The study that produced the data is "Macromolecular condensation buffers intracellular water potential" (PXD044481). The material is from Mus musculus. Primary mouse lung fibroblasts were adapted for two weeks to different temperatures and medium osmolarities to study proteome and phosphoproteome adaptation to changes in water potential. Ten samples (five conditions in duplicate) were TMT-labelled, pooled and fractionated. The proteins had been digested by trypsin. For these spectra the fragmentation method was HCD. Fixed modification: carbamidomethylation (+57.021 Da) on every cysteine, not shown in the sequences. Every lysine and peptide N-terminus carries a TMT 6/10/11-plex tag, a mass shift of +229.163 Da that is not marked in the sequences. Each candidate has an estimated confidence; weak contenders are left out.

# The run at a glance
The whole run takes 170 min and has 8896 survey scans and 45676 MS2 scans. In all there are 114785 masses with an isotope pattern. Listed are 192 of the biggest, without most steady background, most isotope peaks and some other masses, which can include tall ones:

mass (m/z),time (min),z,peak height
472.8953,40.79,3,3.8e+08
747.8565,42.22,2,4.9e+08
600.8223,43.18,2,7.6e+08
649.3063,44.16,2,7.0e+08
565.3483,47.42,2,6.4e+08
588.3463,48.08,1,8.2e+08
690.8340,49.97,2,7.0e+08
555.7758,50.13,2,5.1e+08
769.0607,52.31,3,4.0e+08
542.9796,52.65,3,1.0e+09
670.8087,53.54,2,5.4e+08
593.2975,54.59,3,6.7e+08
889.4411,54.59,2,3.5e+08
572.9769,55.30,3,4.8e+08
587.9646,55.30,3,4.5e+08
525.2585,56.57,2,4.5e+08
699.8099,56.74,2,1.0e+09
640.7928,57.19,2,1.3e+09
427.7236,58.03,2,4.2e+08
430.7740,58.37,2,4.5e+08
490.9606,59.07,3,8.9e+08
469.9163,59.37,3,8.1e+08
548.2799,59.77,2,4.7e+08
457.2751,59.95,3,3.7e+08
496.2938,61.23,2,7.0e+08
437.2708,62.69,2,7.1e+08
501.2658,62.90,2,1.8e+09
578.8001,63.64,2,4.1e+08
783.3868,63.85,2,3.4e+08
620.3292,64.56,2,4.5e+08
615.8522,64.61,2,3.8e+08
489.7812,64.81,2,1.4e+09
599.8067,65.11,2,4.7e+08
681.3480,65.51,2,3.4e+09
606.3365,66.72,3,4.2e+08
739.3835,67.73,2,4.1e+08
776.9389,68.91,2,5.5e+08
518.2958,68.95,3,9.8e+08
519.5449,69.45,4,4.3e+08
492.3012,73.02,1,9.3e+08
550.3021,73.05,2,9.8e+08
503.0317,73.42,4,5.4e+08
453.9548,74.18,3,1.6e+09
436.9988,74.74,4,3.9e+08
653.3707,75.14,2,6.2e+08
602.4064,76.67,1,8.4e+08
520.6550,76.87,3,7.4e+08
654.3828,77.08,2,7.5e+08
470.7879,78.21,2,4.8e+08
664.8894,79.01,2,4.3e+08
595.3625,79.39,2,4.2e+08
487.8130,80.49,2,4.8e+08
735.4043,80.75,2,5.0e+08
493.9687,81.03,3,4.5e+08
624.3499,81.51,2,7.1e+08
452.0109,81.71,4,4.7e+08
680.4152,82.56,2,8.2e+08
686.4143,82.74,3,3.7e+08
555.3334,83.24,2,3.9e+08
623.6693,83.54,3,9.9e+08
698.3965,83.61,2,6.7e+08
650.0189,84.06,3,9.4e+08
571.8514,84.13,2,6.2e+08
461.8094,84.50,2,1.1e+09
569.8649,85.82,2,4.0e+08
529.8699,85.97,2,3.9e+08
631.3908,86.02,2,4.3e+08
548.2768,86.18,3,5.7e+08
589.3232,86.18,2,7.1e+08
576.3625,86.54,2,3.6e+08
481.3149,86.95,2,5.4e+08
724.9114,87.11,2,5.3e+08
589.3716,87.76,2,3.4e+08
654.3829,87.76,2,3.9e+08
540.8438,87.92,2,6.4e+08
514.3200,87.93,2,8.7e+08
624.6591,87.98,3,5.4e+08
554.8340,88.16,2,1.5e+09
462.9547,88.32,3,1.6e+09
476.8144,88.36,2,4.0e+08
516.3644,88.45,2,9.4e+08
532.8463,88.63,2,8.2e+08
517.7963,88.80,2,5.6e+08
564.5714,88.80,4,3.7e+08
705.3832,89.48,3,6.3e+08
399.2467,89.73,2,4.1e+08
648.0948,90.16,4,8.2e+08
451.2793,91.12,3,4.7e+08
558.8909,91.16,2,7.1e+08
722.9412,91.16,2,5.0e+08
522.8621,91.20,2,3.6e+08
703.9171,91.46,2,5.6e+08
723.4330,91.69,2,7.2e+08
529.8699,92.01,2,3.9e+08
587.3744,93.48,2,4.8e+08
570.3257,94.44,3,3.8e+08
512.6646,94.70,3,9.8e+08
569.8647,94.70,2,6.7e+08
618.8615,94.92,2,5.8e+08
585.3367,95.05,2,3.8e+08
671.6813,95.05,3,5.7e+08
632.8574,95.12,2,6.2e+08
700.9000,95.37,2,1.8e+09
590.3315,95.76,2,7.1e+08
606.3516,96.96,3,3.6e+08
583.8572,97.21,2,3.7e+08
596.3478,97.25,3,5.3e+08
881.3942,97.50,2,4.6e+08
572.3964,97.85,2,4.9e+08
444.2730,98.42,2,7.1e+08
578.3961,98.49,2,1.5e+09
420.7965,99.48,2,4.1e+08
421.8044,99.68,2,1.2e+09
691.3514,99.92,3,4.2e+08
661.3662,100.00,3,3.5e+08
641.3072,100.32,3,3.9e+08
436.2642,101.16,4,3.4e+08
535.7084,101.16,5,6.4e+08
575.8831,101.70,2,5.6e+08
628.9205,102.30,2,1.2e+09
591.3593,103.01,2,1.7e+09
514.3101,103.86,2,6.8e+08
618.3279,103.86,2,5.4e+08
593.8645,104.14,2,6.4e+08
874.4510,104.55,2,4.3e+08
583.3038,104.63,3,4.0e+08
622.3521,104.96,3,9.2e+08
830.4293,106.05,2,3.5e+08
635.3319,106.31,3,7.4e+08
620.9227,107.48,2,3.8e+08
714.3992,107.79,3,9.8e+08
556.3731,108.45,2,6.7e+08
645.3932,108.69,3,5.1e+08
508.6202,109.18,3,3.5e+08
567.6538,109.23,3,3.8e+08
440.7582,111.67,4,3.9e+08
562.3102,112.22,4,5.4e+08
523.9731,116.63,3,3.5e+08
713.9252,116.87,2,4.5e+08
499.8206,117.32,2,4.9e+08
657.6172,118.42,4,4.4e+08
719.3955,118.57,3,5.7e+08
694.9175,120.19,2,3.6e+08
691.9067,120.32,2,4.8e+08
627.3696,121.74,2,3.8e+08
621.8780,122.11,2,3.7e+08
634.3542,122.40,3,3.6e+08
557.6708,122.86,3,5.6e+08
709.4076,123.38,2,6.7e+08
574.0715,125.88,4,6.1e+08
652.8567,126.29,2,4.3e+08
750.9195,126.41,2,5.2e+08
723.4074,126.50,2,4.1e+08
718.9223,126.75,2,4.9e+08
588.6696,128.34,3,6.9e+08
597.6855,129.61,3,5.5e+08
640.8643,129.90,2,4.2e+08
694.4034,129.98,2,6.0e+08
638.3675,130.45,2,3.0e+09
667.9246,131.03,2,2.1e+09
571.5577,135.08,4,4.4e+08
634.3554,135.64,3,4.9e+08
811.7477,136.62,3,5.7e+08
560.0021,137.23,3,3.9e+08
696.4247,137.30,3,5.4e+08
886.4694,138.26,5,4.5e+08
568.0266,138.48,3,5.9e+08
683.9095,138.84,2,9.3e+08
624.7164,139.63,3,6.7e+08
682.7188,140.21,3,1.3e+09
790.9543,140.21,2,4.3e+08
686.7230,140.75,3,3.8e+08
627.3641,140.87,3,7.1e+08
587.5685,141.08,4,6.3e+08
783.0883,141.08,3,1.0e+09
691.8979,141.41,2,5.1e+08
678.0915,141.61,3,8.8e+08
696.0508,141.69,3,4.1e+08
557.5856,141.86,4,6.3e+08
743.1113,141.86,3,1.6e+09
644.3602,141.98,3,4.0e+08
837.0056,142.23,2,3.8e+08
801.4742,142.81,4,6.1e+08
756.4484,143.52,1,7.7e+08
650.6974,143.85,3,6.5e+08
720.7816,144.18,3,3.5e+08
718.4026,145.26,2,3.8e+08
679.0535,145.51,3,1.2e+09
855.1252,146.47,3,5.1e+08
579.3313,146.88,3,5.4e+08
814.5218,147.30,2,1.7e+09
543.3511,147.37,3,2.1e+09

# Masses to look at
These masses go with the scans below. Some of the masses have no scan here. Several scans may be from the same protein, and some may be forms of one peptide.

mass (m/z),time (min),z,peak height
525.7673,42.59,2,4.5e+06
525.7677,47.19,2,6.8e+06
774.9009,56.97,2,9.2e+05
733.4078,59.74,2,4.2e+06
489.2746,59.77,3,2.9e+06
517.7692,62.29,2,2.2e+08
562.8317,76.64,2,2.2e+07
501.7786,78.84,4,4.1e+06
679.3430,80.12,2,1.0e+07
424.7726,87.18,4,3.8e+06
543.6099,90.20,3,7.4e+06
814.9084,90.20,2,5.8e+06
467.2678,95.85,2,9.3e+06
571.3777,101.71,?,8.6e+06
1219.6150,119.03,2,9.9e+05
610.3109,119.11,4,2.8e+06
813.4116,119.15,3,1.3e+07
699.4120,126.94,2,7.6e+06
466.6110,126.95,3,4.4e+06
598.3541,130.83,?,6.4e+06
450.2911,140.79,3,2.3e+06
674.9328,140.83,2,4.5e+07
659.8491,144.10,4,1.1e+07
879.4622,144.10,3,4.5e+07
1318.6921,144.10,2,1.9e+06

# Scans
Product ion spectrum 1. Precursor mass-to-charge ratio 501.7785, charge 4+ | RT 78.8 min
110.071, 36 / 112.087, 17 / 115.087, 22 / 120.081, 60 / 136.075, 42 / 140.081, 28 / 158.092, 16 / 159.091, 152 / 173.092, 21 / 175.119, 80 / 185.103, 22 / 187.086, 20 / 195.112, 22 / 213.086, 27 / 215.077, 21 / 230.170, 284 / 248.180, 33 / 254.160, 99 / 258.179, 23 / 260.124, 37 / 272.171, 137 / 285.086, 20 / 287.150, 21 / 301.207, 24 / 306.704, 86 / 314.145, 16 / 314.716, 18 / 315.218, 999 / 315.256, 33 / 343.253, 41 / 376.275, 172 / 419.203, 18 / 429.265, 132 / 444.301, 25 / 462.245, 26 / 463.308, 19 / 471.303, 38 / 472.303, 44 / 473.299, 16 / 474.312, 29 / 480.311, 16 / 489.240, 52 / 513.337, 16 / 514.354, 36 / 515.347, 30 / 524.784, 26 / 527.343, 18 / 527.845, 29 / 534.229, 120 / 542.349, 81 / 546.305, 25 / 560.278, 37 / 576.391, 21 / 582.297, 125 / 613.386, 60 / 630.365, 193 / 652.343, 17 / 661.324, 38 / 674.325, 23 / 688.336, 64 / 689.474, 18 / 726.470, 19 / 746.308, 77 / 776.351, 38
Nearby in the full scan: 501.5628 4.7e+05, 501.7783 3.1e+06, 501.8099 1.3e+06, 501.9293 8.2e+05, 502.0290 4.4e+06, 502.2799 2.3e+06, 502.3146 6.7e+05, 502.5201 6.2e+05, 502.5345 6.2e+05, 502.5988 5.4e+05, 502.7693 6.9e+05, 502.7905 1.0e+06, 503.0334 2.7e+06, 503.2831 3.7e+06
Suggested sequence: LTADFRDDPDPRK - high
From: Aspartate aminotransferase, cytoplasmic (Got1, P05201)
Peaks accounted for: y1 (376.275); y3(2+) (315.218); b1 (343.253); b2 (444.301); b4 (630.365); b7(2+) (524.784); b8(2+) (582.297); b10(2+) (688.336); y2-NH3(2+) (258.179); y3-NH3(2+) (306.704); a1 (315.256); int(TA) (173.092); int(DP) (213.086); int(PR) (254.160); int(DFR) (419.203); int(DFRD) (534.229); Imm-R-NH3 (112.087); Imm-F (120.081); tag ion (230.170)

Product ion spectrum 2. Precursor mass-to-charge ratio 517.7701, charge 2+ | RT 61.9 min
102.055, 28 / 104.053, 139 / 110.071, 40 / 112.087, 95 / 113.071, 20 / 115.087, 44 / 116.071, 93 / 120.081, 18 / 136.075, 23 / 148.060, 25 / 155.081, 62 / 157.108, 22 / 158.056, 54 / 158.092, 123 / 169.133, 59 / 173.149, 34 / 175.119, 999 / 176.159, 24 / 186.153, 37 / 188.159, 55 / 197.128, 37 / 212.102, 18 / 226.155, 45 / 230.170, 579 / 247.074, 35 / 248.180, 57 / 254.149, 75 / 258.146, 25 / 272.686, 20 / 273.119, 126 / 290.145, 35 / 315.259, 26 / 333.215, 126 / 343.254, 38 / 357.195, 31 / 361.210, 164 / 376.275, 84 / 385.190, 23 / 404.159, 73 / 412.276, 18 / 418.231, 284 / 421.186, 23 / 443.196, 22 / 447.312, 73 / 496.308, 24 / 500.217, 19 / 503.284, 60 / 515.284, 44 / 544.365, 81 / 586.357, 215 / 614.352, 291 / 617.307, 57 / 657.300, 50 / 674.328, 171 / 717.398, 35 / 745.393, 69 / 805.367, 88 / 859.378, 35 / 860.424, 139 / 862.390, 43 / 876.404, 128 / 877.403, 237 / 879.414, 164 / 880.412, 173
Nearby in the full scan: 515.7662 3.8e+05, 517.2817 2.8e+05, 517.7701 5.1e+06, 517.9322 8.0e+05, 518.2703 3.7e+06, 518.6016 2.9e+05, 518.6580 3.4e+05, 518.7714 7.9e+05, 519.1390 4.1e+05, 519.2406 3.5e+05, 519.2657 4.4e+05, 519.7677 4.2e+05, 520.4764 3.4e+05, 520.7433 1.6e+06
Suggested sequence: MGPVMDR - high
From: Heterogeneous nuclear ribonucleoprotein M (Hnrnpm, Q9D0E1)
Peaks accounted for: y1 (175.119); y2 (290.145); y3 (421.186); y5 (617.307); y6 (674.328); b1 (361.210); b2 (418.231); b3 (515.284); b4 (614.352); b5 (745.393); b6 (860.424); y1-H2O (157.108); y1-NH3 (158.092); y2-NH3 (273.119); y3-NH3 (404.159); y6-NH3 (657.300); a1 (333.215); a4 (586.357); a5 (717.398); int(GP) (155.081); int(PV-CO) (169.133); int(PV) (197.128); int(MD) (247.074); int(GPV) (254.149); int(GPVM) (385.190); int(PVMD) (443.196); Imm-M (104.053); Imm-R-NH3 (112.087); tag ion (230.170)

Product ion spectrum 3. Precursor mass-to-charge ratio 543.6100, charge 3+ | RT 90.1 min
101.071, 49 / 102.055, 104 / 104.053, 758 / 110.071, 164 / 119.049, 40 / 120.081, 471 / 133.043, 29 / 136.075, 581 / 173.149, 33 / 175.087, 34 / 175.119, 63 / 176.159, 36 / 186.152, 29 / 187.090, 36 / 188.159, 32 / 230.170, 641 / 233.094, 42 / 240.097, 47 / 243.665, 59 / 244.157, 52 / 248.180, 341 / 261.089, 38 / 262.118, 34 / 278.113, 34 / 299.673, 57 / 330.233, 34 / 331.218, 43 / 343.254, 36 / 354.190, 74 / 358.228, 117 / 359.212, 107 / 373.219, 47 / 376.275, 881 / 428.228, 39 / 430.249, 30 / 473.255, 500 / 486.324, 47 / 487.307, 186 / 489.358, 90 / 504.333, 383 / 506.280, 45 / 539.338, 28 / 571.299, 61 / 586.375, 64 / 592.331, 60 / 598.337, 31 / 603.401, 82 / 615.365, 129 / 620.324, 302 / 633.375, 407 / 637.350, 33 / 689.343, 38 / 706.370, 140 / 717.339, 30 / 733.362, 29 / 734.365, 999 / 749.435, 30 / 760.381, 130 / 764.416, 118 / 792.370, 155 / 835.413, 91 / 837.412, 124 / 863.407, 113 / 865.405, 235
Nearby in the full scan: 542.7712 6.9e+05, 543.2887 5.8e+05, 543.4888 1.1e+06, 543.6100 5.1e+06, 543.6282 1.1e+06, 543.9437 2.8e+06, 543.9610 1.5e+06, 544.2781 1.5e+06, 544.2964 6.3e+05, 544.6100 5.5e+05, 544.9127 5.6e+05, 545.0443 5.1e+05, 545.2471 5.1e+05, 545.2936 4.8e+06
Suggested sequence: QDFNMMEQK - high
From: Alpha-adducin (Add1, Q9QYC0)
Peaks accounted for: y1 (376.275); y2 (504.333); y3 (633.375); y4 (764.416); b1 (358.228); b2 (473.255); b3 (620.324); b4 (734.365); b5 (865.405); y2-H2O (486.324); y2-NH3 (487.307); y2-NH3(2+) (244.157); y3-H2O (615.365); b4-NH3 (717.339); a1 (330.233); a3 (592.331); a4 (706.370); a5 (837.412); int(ME-CO) (233.094); int(ME) (261.089); int(FN) (262.118); Imm-Q (101.071); Imm-E (102.055); Imm-M (104.053); Imm-F (120.081); tag ion (230.170)

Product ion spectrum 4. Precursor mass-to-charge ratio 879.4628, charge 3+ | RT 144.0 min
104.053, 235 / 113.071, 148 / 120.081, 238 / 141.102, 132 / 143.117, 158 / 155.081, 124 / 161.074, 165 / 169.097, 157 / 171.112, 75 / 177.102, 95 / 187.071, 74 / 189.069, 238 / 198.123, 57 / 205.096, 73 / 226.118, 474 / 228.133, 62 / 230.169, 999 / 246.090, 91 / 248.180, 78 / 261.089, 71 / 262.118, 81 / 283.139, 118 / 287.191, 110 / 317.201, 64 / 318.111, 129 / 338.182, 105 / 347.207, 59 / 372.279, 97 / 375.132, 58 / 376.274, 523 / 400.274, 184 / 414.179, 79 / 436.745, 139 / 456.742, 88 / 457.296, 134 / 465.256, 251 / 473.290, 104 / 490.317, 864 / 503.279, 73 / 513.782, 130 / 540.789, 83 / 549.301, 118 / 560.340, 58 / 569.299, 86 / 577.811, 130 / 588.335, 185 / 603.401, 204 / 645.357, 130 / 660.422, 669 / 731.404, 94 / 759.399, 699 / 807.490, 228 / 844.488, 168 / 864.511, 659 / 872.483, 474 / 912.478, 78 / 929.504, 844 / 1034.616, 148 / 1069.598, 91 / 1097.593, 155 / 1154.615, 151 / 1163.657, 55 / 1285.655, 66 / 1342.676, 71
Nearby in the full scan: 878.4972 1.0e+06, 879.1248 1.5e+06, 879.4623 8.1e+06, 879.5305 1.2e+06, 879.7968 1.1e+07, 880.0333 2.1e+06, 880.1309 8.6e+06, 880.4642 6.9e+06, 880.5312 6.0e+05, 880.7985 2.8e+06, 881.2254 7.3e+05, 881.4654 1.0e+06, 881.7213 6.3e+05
Suggested sequence: GIGMGNLGPAGMGMEGIGFGINK - high
From: Heterogeneous nuclear ribonucleoprotein M (Hnrnpm, Q9D0E1)
Peaks accounted for: y1 (376.274); y2 (490.317); y3 (603.401); y4 (660.422); y5 (807.490); y6 (864.511); y8 (1034.616); y9 (1163.657); b1 (287.191); b2 (400.274); b3 (457.296); b4 (588.335); b5 (645.357); b6 (759.399); b7 (872.483); b8 (929.504); b10 (1097.593); b11 (1154.615); b12 (1285.655); b13 (1342.676); y2-NH3 (473.290); b8-NH3 (912.478); a2 (372.279); a4 (560.340); a6 (731.404); a7 (844.488); a10 (1069.598); int(PA-CO) (141.102); int(IG-CO) (143.117); int(GP) (155.081); int(GM-CO) (161.074); int(PA) (169.097); int(IG) (171.112); int(GF-CO) (177.102); int(EG) (187.071); int(GM) (189.069); int(GF) (205.096); int(GPA) (226.118); int(NL) (228.133); int(GMG) (246.090); int(ME) (261.089); int(GFG) (262.118); int(GPAG) (283.139); int(GME) (318.111); int(GMEG) (375.132); int(PAGMG) (414.179); Imm-M (104.053); Imm-F (120.081); tag ion (230.169)

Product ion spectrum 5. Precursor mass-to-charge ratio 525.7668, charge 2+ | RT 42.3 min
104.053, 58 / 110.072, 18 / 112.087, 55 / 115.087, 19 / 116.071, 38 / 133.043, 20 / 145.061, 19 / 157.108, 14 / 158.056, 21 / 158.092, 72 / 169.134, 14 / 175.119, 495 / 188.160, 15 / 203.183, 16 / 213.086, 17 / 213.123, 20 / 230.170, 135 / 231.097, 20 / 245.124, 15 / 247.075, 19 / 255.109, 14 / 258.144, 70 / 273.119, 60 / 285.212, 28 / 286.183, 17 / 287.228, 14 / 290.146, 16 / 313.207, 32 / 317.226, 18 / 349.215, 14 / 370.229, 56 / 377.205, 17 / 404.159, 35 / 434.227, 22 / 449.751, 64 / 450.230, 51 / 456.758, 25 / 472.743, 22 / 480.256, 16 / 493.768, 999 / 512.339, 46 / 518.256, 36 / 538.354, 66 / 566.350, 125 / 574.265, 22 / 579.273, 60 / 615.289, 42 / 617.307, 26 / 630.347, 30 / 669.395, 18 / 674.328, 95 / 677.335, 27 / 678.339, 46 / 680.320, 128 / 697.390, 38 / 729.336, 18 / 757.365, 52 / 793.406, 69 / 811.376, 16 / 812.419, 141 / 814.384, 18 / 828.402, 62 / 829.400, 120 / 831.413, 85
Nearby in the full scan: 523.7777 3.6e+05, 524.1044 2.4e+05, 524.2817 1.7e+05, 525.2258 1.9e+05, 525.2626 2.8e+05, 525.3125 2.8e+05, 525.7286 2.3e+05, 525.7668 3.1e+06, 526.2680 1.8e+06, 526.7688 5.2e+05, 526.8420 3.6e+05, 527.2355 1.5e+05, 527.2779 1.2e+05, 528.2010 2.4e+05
Relative to scan 2, this peptide measures about 15.99 Da heavier. The peaks in common include that scan's y1, y2, y5 and y6. Moved by the same mass: that scan's b1 to 377.205, b2 to 434.227, b4 to 630.347.
Suggested sequence: M(ox)GPVMDR - high
From: Heterogeneous nuclear ribonucleoprotein M (Hnrnpm, Q9D0E1)
Peaks accounted for: y1 (175.119); y2 (290.146); y5 (617.307); y6 (674.328); b1 (377.205); b2 (434.227); b4 (630.347); y1-H2O (157.108); y1-NH3 (158.092); y2-NH3 (273.119); y3-NH3 (404.159); b2-CH4SO (370.229); b4-CH4SO (566.350); b5-CH4SO (697.390); b6-CH4SO (812.419); parent-CH4SO(2+) (493.768); Imm-M (104.053); Imm-R-NH3 (112.087); tag ion (230.170)

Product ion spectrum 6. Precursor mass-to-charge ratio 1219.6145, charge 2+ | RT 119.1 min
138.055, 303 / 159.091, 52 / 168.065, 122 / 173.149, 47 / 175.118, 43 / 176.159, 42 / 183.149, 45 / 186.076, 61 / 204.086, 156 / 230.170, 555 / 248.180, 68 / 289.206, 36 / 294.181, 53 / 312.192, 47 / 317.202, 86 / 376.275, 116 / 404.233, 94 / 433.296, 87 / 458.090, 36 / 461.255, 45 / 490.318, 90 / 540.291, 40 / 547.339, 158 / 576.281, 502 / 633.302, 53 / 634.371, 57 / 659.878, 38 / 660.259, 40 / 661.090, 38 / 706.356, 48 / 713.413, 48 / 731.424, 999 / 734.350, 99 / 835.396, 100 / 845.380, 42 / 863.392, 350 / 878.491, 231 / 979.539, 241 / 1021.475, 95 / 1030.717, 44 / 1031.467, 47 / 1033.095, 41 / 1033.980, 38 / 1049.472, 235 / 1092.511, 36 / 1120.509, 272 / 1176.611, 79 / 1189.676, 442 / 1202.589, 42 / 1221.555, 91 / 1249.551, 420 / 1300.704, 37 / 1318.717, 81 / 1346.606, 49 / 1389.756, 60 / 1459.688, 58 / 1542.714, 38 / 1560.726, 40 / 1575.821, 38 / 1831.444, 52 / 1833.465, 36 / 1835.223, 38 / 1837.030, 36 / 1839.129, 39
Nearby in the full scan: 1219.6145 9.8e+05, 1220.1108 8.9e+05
Suggested sequence: SSGDGTEWAEPITFPSGGGK - high
From: Striatin-3 (Strn3, B2RQS1)
Peaks accounted for: y1 (376.275); y2 (433.296); y3 (490.318); y4 (547.339); y5 (634.371); y6 (731.424); y7 (878.491); y8 (979.539); y10 (1189.676); y11 (1318.717); y12 (1389.756); y13 (1575.821); b1 (317.202); b2 (404.233); b3 (461.255); b4 (576.281); b5 (633.302); b6 (734.350); b7 (863.392); b8 (1049.472); b9 (1120.509); b10 (1249.551); b11 (1346.606); b12 (1459.688); b13 (1560.726); y6-H2O (713.413); y11-H2O (1300.704); b7-H2O (845.380); b8-H2O (1031.467); b13-H2O (1542.714); a1 (289.206); a6 (706.356); a7 (835.396); a8 (1021.475); a9 (1092.511); a10 (1221.555); int(PIT-H2O) (294.181); int(PIT) (312.192); Imm-W (159.091); tag ion (230.170)

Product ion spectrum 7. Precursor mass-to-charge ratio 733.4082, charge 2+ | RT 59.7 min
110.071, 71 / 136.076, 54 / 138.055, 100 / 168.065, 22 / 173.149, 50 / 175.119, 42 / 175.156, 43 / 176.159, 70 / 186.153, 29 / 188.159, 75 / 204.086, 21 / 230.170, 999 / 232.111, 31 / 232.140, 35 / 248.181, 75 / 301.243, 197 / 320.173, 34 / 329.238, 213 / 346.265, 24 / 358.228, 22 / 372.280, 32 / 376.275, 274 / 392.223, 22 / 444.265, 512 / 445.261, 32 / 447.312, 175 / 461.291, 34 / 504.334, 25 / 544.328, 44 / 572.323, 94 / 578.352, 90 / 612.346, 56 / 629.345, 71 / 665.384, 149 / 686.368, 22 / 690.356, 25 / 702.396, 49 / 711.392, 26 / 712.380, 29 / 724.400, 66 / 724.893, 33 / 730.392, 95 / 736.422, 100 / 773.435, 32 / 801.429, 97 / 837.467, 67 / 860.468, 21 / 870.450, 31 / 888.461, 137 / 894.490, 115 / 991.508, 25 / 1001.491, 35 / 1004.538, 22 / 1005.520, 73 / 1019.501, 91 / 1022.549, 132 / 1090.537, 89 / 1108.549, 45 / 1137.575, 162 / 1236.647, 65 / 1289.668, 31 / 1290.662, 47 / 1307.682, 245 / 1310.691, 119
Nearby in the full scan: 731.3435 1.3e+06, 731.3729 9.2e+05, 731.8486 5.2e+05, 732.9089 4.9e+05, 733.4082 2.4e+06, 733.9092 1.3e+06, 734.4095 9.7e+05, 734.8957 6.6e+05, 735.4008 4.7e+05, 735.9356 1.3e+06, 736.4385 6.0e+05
Suggested sequence: VDQGTASMAK - high
From: Isoform 2 of Inhibitor of nuclear factor kappa-B kinase-interacting protein (Ikbip, Q9DBZ1-2)
Peaks accounted for: y1 (376.275); y2 (447.312); y3 (578.352); y4 (665.384); y5 (736.422); y6 (837.467); y7 (894.490); y8 (1022.549); y9 (1137.575); b1 (329.238); b2 (444.265); b3 (572.323); b4 (629.345); b5 (730.392); b6 (801.429); b7 (888.461); b8 (1019.501); b9 (1090.537); y8-H2O (1004.538); y8-NH3 (1005.520); b5-H2O (712.380); b7-H2O (870.450); b8-H2O (1001.491); a1 (301.243); a3 (544.328); a5 (702.396); a6 (773.435); a7 (860.468); a8 (991.508); parent-H2O(2+) (724.400); parent-NH3(2+) (724.893); tag ion (230.170)

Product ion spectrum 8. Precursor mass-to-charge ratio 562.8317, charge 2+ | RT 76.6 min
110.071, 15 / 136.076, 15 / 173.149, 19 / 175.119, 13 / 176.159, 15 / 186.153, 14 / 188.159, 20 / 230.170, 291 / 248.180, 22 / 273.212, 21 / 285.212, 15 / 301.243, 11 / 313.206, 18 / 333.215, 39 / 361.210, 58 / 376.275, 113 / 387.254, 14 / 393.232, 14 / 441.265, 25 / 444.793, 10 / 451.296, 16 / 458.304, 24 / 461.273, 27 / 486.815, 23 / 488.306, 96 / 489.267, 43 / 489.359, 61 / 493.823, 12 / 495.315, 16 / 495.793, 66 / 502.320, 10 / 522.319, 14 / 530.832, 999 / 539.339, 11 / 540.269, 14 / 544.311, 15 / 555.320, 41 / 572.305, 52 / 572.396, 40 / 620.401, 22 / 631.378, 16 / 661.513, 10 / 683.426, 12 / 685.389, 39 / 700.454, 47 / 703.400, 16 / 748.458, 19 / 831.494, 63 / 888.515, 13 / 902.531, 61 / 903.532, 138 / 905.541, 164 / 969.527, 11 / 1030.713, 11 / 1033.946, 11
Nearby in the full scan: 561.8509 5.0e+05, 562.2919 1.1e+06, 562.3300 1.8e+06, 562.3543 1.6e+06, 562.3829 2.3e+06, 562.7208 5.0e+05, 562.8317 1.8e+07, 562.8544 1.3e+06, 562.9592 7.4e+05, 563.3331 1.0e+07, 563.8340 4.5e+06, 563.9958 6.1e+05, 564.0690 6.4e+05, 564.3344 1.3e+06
Suggested sequence: unassigned

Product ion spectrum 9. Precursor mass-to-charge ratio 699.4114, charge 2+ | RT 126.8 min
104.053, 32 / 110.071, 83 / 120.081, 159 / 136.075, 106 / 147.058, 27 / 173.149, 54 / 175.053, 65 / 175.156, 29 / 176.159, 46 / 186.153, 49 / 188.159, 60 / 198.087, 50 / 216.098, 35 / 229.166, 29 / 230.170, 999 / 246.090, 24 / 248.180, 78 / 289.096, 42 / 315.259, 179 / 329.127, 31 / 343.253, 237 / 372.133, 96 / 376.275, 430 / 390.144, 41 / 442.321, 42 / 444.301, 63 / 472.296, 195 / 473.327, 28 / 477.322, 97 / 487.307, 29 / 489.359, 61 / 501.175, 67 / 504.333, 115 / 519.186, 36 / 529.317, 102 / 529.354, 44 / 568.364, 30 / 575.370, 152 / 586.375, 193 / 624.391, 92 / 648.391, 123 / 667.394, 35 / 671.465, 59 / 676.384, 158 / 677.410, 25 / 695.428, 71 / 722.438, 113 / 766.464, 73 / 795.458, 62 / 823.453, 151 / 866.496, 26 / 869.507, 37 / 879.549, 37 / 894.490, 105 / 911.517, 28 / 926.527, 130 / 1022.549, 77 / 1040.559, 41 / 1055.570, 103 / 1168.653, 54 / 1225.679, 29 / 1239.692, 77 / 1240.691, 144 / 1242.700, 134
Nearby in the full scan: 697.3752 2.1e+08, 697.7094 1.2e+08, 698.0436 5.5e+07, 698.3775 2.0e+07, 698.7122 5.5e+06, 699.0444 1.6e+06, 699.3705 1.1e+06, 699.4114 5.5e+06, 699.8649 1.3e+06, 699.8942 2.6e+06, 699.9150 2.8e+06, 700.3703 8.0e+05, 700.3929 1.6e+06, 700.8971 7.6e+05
Suggested sequence: LEGFFAQK - high
From: Deoxyribonuclease-2-alpha (Dnase2, P56542)
Peaks accounted for: y1 (376.275); y2 (504.333); y3 (575.370); y4 (722.438); y5 (869.507); y6 (926.527); y7 (1055.570); b1 (343.253); b2 (472.296); b3 (529.317); b4 (676.384); b5 (823.453); b6 (894.490); b7 (1022.549); y2-NH3 (487.307); a1 (315.259); a2 (444.301); a4 (648.391); a5 (795.458); a6 (866.496); Imm-F (120.081); tag ion (230.170)

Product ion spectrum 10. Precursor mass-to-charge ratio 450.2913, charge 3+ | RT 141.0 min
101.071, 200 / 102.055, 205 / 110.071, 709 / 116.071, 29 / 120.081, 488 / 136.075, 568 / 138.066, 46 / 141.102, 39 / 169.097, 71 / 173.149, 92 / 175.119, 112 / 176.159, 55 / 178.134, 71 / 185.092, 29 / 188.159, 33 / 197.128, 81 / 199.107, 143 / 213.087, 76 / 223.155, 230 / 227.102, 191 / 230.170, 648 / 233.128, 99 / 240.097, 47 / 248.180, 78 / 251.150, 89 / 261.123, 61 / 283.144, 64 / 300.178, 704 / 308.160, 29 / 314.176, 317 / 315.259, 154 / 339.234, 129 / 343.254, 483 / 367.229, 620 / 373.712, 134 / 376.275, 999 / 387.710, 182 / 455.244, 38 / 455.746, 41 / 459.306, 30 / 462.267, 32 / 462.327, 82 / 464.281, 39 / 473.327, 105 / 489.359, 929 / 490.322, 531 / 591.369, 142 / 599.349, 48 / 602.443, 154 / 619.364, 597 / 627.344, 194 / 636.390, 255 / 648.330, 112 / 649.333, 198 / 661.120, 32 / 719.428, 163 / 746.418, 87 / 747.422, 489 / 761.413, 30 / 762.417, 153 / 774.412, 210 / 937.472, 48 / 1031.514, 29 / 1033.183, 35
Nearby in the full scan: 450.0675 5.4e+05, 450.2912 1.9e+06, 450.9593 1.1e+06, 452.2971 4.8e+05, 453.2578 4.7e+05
Suggested sequence: LFEQILK - high
From: Calcium/calmodulin-dependent protein kinase type 1 (Camk1, Q91YS8) (or a close relative)
Peaks accounted for: y1 (376.275); y2 (489.359); y3 (602.443); b1 (343.254); b2 (490.322); b3 (619.364); b4 (747.422); a1 (315.259); a2 (462.327); a3 (591.369); a4 (719.428); Imm-Q (101.071); Imm-E (102.055); Imm-F (120.081); tag ion (230.170)

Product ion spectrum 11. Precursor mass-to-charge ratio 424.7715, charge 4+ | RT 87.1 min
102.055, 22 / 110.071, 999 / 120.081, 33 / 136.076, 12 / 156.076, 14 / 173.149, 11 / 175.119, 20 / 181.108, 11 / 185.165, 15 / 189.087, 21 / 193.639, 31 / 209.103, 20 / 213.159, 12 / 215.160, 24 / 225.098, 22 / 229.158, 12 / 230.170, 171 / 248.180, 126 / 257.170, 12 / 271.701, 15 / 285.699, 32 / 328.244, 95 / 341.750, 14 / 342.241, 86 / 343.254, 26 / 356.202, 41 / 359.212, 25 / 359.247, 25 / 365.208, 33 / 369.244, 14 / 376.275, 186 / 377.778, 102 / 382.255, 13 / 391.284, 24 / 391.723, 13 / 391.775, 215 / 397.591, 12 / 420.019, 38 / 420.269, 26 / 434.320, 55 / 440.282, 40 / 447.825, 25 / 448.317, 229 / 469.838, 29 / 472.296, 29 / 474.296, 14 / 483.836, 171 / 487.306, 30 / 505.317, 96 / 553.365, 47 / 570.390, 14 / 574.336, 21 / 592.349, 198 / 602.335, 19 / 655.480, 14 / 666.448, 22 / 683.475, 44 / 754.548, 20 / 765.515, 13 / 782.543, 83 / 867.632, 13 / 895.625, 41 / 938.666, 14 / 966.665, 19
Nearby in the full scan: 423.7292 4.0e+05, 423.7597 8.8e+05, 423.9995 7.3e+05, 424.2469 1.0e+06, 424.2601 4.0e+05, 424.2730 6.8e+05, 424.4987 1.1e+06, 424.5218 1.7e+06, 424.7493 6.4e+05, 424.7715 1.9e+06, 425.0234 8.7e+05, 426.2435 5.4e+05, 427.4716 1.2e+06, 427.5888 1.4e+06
Suggested sequence: RALIVLAHSEK with an M+1 precursor - high
From: NAD(P)H dehydrogenase [quinone] 1 (Nqo1, Q64669)
Peaks accounted for: y1 (376.275); y2 (505.317); y3 (592.349); y4(2+) (365.208); b1(2+) (193.639); b2(2+) (229.158); b3 (570.390); b3(2+) (285.699); b4 (683.475); b4(2+) (342.241); b5 (782.543); b5(2+) (391.775); b6 (895.625); b6(2+) (448.317); b7 (966.665); b7(2+) (483.836); b9(3+) (397.591); y1-NH3 (359.247); y2-H2O (487.306); y3-H2O (574.336); y4-H2O(2+) (356.202); y5-H2O(2+) (391.723); b2-NH3 (440.282); b3-NH3 (553.365); b4-NH3 (666.448); b5-NH3 (765.515); a4 (655.480); a5 (754.548); a6 (867.632); a7 (938.666); parent-H2O(4+) (420.019); parent-NH3(4+) (420.269); int(AH-CO) (181.108); int(IV-CO) (185.165); int(AH) (209.103); int(IV) (213.159); int(HS) (225.098); Imm-E (102.055); Imm-H (110.071); tag ion (230.170)

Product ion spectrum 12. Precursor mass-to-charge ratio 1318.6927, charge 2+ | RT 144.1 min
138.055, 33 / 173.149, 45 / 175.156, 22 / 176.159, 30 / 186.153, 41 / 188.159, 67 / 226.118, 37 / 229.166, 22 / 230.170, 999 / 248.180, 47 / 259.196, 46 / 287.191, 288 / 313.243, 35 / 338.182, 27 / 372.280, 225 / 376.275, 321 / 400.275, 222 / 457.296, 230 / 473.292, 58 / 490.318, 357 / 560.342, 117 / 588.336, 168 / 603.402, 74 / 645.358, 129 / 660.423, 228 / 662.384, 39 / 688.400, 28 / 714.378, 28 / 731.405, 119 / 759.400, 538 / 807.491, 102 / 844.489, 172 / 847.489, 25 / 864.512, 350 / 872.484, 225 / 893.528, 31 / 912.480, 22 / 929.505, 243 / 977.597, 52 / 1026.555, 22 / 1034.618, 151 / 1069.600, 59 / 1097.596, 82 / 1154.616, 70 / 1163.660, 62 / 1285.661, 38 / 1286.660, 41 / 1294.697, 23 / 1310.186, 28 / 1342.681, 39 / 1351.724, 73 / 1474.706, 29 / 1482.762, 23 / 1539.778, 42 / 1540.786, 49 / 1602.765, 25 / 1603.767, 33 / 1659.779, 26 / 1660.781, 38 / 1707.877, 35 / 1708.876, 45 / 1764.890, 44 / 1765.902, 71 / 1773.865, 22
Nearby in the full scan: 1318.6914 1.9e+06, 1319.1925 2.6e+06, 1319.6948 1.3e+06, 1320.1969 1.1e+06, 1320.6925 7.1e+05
Same neutral mass as scan 4, at another charge and at about the same time. The peaks in common include that scan's y1, y2, y3, y4, y5, y6, y8 and y9.
Suggested sequence: GIGMGNLGPAGMGMEGIGFGINK - high
From: Heterogeneous nuclear ribonucleoprotein M (Hnrnpm, Q9D0E1)
Peaks accounted for: y1 (376.275); y2 (490.318); y3 (603.402); y4 (660.423); y5 (807.491); y6 (864.512); y7 (977.597); y8 (1034.618); y9 (1163.660); y10 (1294.697); y11 (1351.724); y12 (1482.762); y13 (1539.778); y15 (1707.877); y16 (1764.890); b1 (287.191); b2 (400.275); b3 (457.296); b4 (588.336); b5 (645.358); b6 (759.400); b7 (872.484); b8 (929.505); b9 (1026.555); b10 (1097.596); b11 (1154.616); b12 (1285.661); b13 (1342.681); b15 (1602.765); b16 (1659.779); y2-NH3 (473.292); y6-NH3 (847.489); b8-NH3 (912.480); a1 (259.196); a2 (372.280); a4 (560.342); a6 (731.405); a7 (844.489); a10 (1069.600); parent-NH3(2+) (1310.186); int(GPA) (226.118); tag ion (230.170); b12 isotope (1286.660); y13 isotope (1540.786); b15 isotope (1603.767); b16 isotope (1660.781); y15 isotope (1708.876); y16 isotope (1765.902)

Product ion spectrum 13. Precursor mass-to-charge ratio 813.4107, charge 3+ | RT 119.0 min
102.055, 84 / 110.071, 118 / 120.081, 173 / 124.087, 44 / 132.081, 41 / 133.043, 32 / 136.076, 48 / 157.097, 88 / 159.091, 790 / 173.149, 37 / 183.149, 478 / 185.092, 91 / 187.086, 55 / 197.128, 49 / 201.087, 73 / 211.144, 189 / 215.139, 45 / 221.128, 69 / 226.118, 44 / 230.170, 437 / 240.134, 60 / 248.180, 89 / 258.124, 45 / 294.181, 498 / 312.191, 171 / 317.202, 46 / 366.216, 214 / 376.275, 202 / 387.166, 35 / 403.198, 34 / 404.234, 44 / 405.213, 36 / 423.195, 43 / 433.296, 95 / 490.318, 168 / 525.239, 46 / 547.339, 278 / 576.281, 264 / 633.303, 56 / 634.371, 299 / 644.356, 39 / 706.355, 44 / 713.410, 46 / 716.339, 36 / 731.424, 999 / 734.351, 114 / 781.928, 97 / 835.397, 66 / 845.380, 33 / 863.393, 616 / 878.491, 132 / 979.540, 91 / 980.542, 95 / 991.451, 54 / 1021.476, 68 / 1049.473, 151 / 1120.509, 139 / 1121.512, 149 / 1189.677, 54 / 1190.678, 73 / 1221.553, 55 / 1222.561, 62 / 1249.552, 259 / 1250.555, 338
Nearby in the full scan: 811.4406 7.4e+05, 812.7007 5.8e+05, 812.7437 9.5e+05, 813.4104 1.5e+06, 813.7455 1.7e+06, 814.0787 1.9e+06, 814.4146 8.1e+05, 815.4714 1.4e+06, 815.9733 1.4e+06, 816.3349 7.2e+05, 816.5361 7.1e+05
Same neutral mass as scan 6, at another charge and at about the same time. The peaks in common include scan 6's y2, y3, y4, y5, y6, y7, y8 and y10.
Suggested sequence: SSGDGTEWAEPITFPSGGGK - high
From: Striatin-3 (Strn3, B2RQS1)
Peaks accounted for: y1 (376.275); y2 (433.296); y3 (490.318); y4 (547.339); y5 (634.371); y6 (731.424); y6(2+) (366.216); y7 (878.491); y8 (979.540); y10 (1189.677); b1 (317.202); b2 (404.234); b4 (576.281); b5 (633.303); b6 (734.351); b7 (863.393); b8 (1049.473); b9 (1120.509); b10 (1249.552); y6-H2O (713.410); b6-H2O (716.339); b7-H2O (845.380); a6 (706.355); a7 (835.397); a8 (1021.476); a10 (1221.553); int(PS-CO) (157.097); int(PI-CO) (183.149); int(PS) (185.092); int(IT-H2O) (197.128); int(AE) (201.087); int(PI) (211.144); int(IT) (215.139); int(WA) (258.124); int(PIT-H2O) (294.181); int(PIT) (312.191); int(EWA) (387.166); Imm-E (102.055); Imm-F (120.081); Imm-W (159.091); tag ion (230.170); y8 isotope (980.542); b9 isotope (1121.512); y10 isotope (1190.678); a10 isotope (1222.561); b10 isotope (1250.555)

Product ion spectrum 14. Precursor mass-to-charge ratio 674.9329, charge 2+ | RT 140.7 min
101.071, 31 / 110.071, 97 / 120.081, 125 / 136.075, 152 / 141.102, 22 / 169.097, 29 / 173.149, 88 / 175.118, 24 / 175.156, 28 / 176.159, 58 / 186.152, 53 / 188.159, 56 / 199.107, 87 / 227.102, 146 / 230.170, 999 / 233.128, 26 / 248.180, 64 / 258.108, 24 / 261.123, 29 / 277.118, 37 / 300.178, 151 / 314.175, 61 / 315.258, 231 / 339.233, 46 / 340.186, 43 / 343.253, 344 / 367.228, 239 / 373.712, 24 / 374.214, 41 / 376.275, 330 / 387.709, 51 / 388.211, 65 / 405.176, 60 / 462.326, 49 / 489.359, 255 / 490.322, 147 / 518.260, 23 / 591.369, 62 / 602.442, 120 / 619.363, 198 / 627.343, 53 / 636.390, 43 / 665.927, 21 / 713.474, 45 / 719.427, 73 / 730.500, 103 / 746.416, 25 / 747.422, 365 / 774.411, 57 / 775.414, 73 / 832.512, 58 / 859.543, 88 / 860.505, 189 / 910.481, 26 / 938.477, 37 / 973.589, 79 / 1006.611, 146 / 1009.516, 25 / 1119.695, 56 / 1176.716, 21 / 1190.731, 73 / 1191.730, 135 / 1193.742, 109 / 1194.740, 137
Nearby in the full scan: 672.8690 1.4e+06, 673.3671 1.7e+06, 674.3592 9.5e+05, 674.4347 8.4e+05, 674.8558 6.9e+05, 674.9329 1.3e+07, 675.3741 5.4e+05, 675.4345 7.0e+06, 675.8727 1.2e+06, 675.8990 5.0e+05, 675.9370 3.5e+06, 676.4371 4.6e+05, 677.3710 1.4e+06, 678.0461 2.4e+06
Same neutral mass as scan 10, at another charge and at about the same time. The peaks in common include scan 10's b1, b2, b3, b4, y1, y2 and y3.
Suggested sequence: LFEQILK - high
From: Calcium/calmodulin-dependent protein kinase type 1 (Camk1, Q91YS8) (or a close relative)
Peaks accounted for: y1 (376.275); y2 (489.359); y3 (602.442); y4 (730.500); y5 (859.543); y6 (1006.611); b1 (343.253); b2 (490.322); b3 (619.363); b4 (747.422); b5 (860.505); b6 (973.589); y4-NH3 (713.474); a1 (315.258); a2 (462.326); a3 (591.369); a4 (719.427); a5 (832.512); parent-H2O(2+) (665.927); int(EQ) (258.108); int(FE) (277.118); int(FEQ) (405.176); int(FEQI) (518.260); Imm-Q (101.071); Imm-F (120.081); tag ion (230.170)

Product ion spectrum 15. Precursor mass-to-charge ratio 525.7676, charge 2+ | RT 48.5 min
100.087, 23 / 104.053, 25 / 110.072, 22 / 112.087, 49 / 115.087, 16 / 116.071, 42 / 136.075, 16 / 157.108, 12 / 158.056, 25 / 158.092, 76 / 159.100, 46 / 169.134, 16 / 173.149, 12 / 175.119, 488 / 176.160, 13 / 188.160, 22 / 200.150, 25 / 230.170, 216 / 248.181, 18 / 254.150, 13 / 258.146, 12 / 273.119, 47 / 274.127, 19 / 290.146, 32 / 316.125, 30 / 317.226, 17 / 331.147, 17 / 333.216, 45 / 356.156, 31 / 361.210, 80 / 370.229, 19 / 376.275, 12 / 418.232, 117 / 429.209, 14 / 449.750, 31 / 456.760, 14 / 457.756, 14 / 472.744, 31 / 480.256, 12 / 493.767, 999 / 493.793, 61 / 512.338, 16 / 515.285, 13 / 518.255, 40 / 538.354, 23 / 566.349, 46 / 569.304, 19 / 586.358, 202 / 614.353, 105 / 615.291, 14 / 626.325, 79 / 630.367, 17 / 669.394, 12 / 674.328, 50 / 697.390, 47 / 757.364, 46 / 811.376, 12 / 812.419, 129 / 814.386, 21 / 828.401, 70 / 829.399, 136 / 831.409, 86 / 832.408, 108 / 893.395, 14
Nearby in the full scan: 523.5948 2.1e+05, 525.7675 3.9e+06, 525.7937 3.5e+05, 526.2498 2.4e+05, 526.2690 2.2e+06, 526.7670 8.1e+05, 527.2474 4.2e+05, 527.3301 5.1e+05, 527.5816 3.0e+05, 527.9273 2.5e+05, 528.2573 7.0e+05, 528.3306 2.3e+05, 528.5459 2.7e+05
Compared with scan 2, the neutral mass is about 16.00 Da heavier. Shared peaks include scan 2's b1, b2, b3, b4, y1 and y2.
Suggested sequence: MGPVM(ox)DR - high
From: Heterogeneous nuclear ribonucleoprotein M (Hnrnpm, Q9D0E1)
Peaks accounted for: y1 (175.119); y2 (290.146); b1 (361.210); b2 (418.232); b3 (515.285); b4 (614.353); y1-H2O (157.108); y1-NH3 (158.092); y2-NH3 (273.119); y5-CH4SO (569.304); y5-H2O (615.291); y6-CH4SO (626.325); b5-CH4SO (697.390); b6-CH4SO (812.419); a1 (333.216); a4 (586.358); parent-CH4SO(2+) (493.767); int(GPV) (254.150); Imm-M (104.053); Imm-R-NH3 (112.087); tag ion (230.170)

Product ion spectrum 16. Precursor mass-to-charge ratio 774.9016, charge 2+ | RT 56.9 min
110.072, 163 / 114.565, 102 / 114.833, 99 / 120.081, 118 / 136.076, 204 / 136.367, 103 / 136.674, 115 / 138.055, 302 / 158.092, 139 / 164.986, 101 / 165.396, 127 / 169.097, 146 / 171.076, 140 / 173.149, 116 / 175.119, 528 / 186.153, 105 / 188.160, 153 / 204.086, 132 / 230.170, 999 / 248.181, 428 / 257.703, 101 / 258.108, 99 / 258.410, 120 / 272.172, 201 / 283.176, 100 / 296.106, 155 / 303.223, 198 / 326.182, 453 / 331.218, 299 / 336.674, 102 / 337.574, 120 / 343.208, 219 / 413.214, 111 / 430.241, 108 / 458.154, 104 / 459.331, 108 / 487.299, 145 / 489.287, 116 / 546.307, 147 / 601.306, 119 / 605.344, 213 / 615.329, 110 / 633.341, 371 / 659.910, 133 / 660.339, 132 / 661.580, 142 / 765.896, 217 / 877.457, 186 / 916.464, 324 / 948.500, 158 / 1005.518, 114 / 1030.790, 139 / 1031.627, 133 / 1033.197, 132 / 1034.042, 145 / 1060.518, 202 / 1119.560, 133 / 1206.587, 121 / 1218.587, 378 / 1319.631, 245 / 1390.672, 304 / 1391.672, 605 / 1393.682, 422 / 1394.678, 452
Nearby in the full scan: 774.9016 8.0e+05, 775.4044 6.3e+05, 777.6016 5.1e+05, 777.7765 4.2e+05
Suggested sequence: TGTGSPFAGNSPAR - high
From: Zinc finger CCCH domain-containing protein 4 (Zc3h4, Q6ZPZ3)
Peaks accounted for: y1 (175.119); y3 (343.208); y4 (430.241); y6 (601.306); y7(2+) (336.674); y9 (916.464); y11 (1060.518); y13 (1218.587); b1 (331.218); b3 (489.287); b4 (546.307); b5 (633.341); b7 (877.457); b8 (948.500); b9 (1005.518); b10 (1119.560); b11 (1206.587); y1-NH3 (158.092); y3-NH3 (326.182); y4-NH3 (413.214); b5-H2O (615.329); a1 (303.223); a5 (605.344); parent-H2O(2+) (765.896); Imm-F (120.081); tag ion (230.170)

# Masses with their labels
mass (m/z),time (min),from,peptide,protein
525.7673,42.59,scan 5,M(ox)GPVMDR,Hnrnpm
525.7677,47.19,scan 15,MGPVM(ox)DR,Hnrnpm
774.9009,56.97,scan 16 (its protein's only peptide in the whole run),TGTGSPFAGNSPAR,Zc3h4 (rests on one peptide)
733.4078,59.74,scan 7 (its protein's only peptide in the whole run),VDQGTASMAK,Ikbip (rests on one peptide)
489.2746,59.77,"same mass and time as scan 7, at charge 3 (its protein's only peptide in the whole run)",VDQGTASMAK,Ikbip (rests on one peptide)
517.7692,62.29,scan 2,MGPVMDR,Hnrnpm
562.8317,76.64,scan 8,no label,-
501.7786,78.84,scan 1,LTADFRDDPDPRK,Got1
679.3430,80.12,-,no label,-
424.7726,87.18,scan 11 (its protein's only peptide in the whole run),RALIVLAHSEK with an M+1 precursor,Nqo1 (rests on one peptide)
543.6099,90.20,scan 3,QDFNMMEQK,Add1
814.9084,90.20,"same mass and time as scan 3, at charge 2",QDFNMMEQK,Add1
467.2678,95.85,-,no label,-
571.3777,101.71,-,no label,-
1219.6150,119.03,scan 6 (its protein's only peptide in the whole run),SSGDGTEWAEPITFPSGGGK,Strn3 (rests on one peptide)
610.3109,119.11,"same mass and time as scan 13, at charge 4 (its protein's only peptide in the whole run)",SSGDGTEWAEPITFPSGGGK,Strn3 (rests on one peptide)
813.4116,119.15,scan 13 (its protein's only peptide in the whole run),SSGDGTEWAEPITFPSGGGK,Strn3 (rests on one peptide)
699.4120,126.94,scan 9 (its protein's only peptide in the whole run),LEGFFAQK,Dnase2 (rests on one peptide)
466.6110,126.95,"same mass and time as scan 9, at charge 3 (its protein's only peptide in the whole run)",LEGFFAQK,Dnase2 (rests on one peptide)
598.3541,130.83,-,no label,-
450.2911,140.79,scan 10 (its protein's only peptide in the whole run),LFEQILK,Camk1 (or a close relative) (rests on one peptide)
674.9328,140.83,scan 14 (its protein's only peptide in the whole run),LFEQILK,Camk1 (or a close relative) (rests on one peptide)
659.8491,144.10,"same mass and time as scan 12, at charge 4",GIGMGNLGPAGMGMEGIGFGINK,Hnrnpm
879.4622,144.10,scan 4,GIGMGNLGPAGMGMEGIGFGINK,Hnrnpm
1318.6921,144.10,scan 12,GIGMGNLGPAGMGMEGIGFGINK,Hnrnpm

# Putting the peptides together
- Scans 2, 4, 5, 12 and 15: 2 peptides of Heterogeneous nuclear ribonucleoprotein M (Hnrnpm, Q9D0E1). These scans cover residues 322-344 and 543-549 of its 729 residues.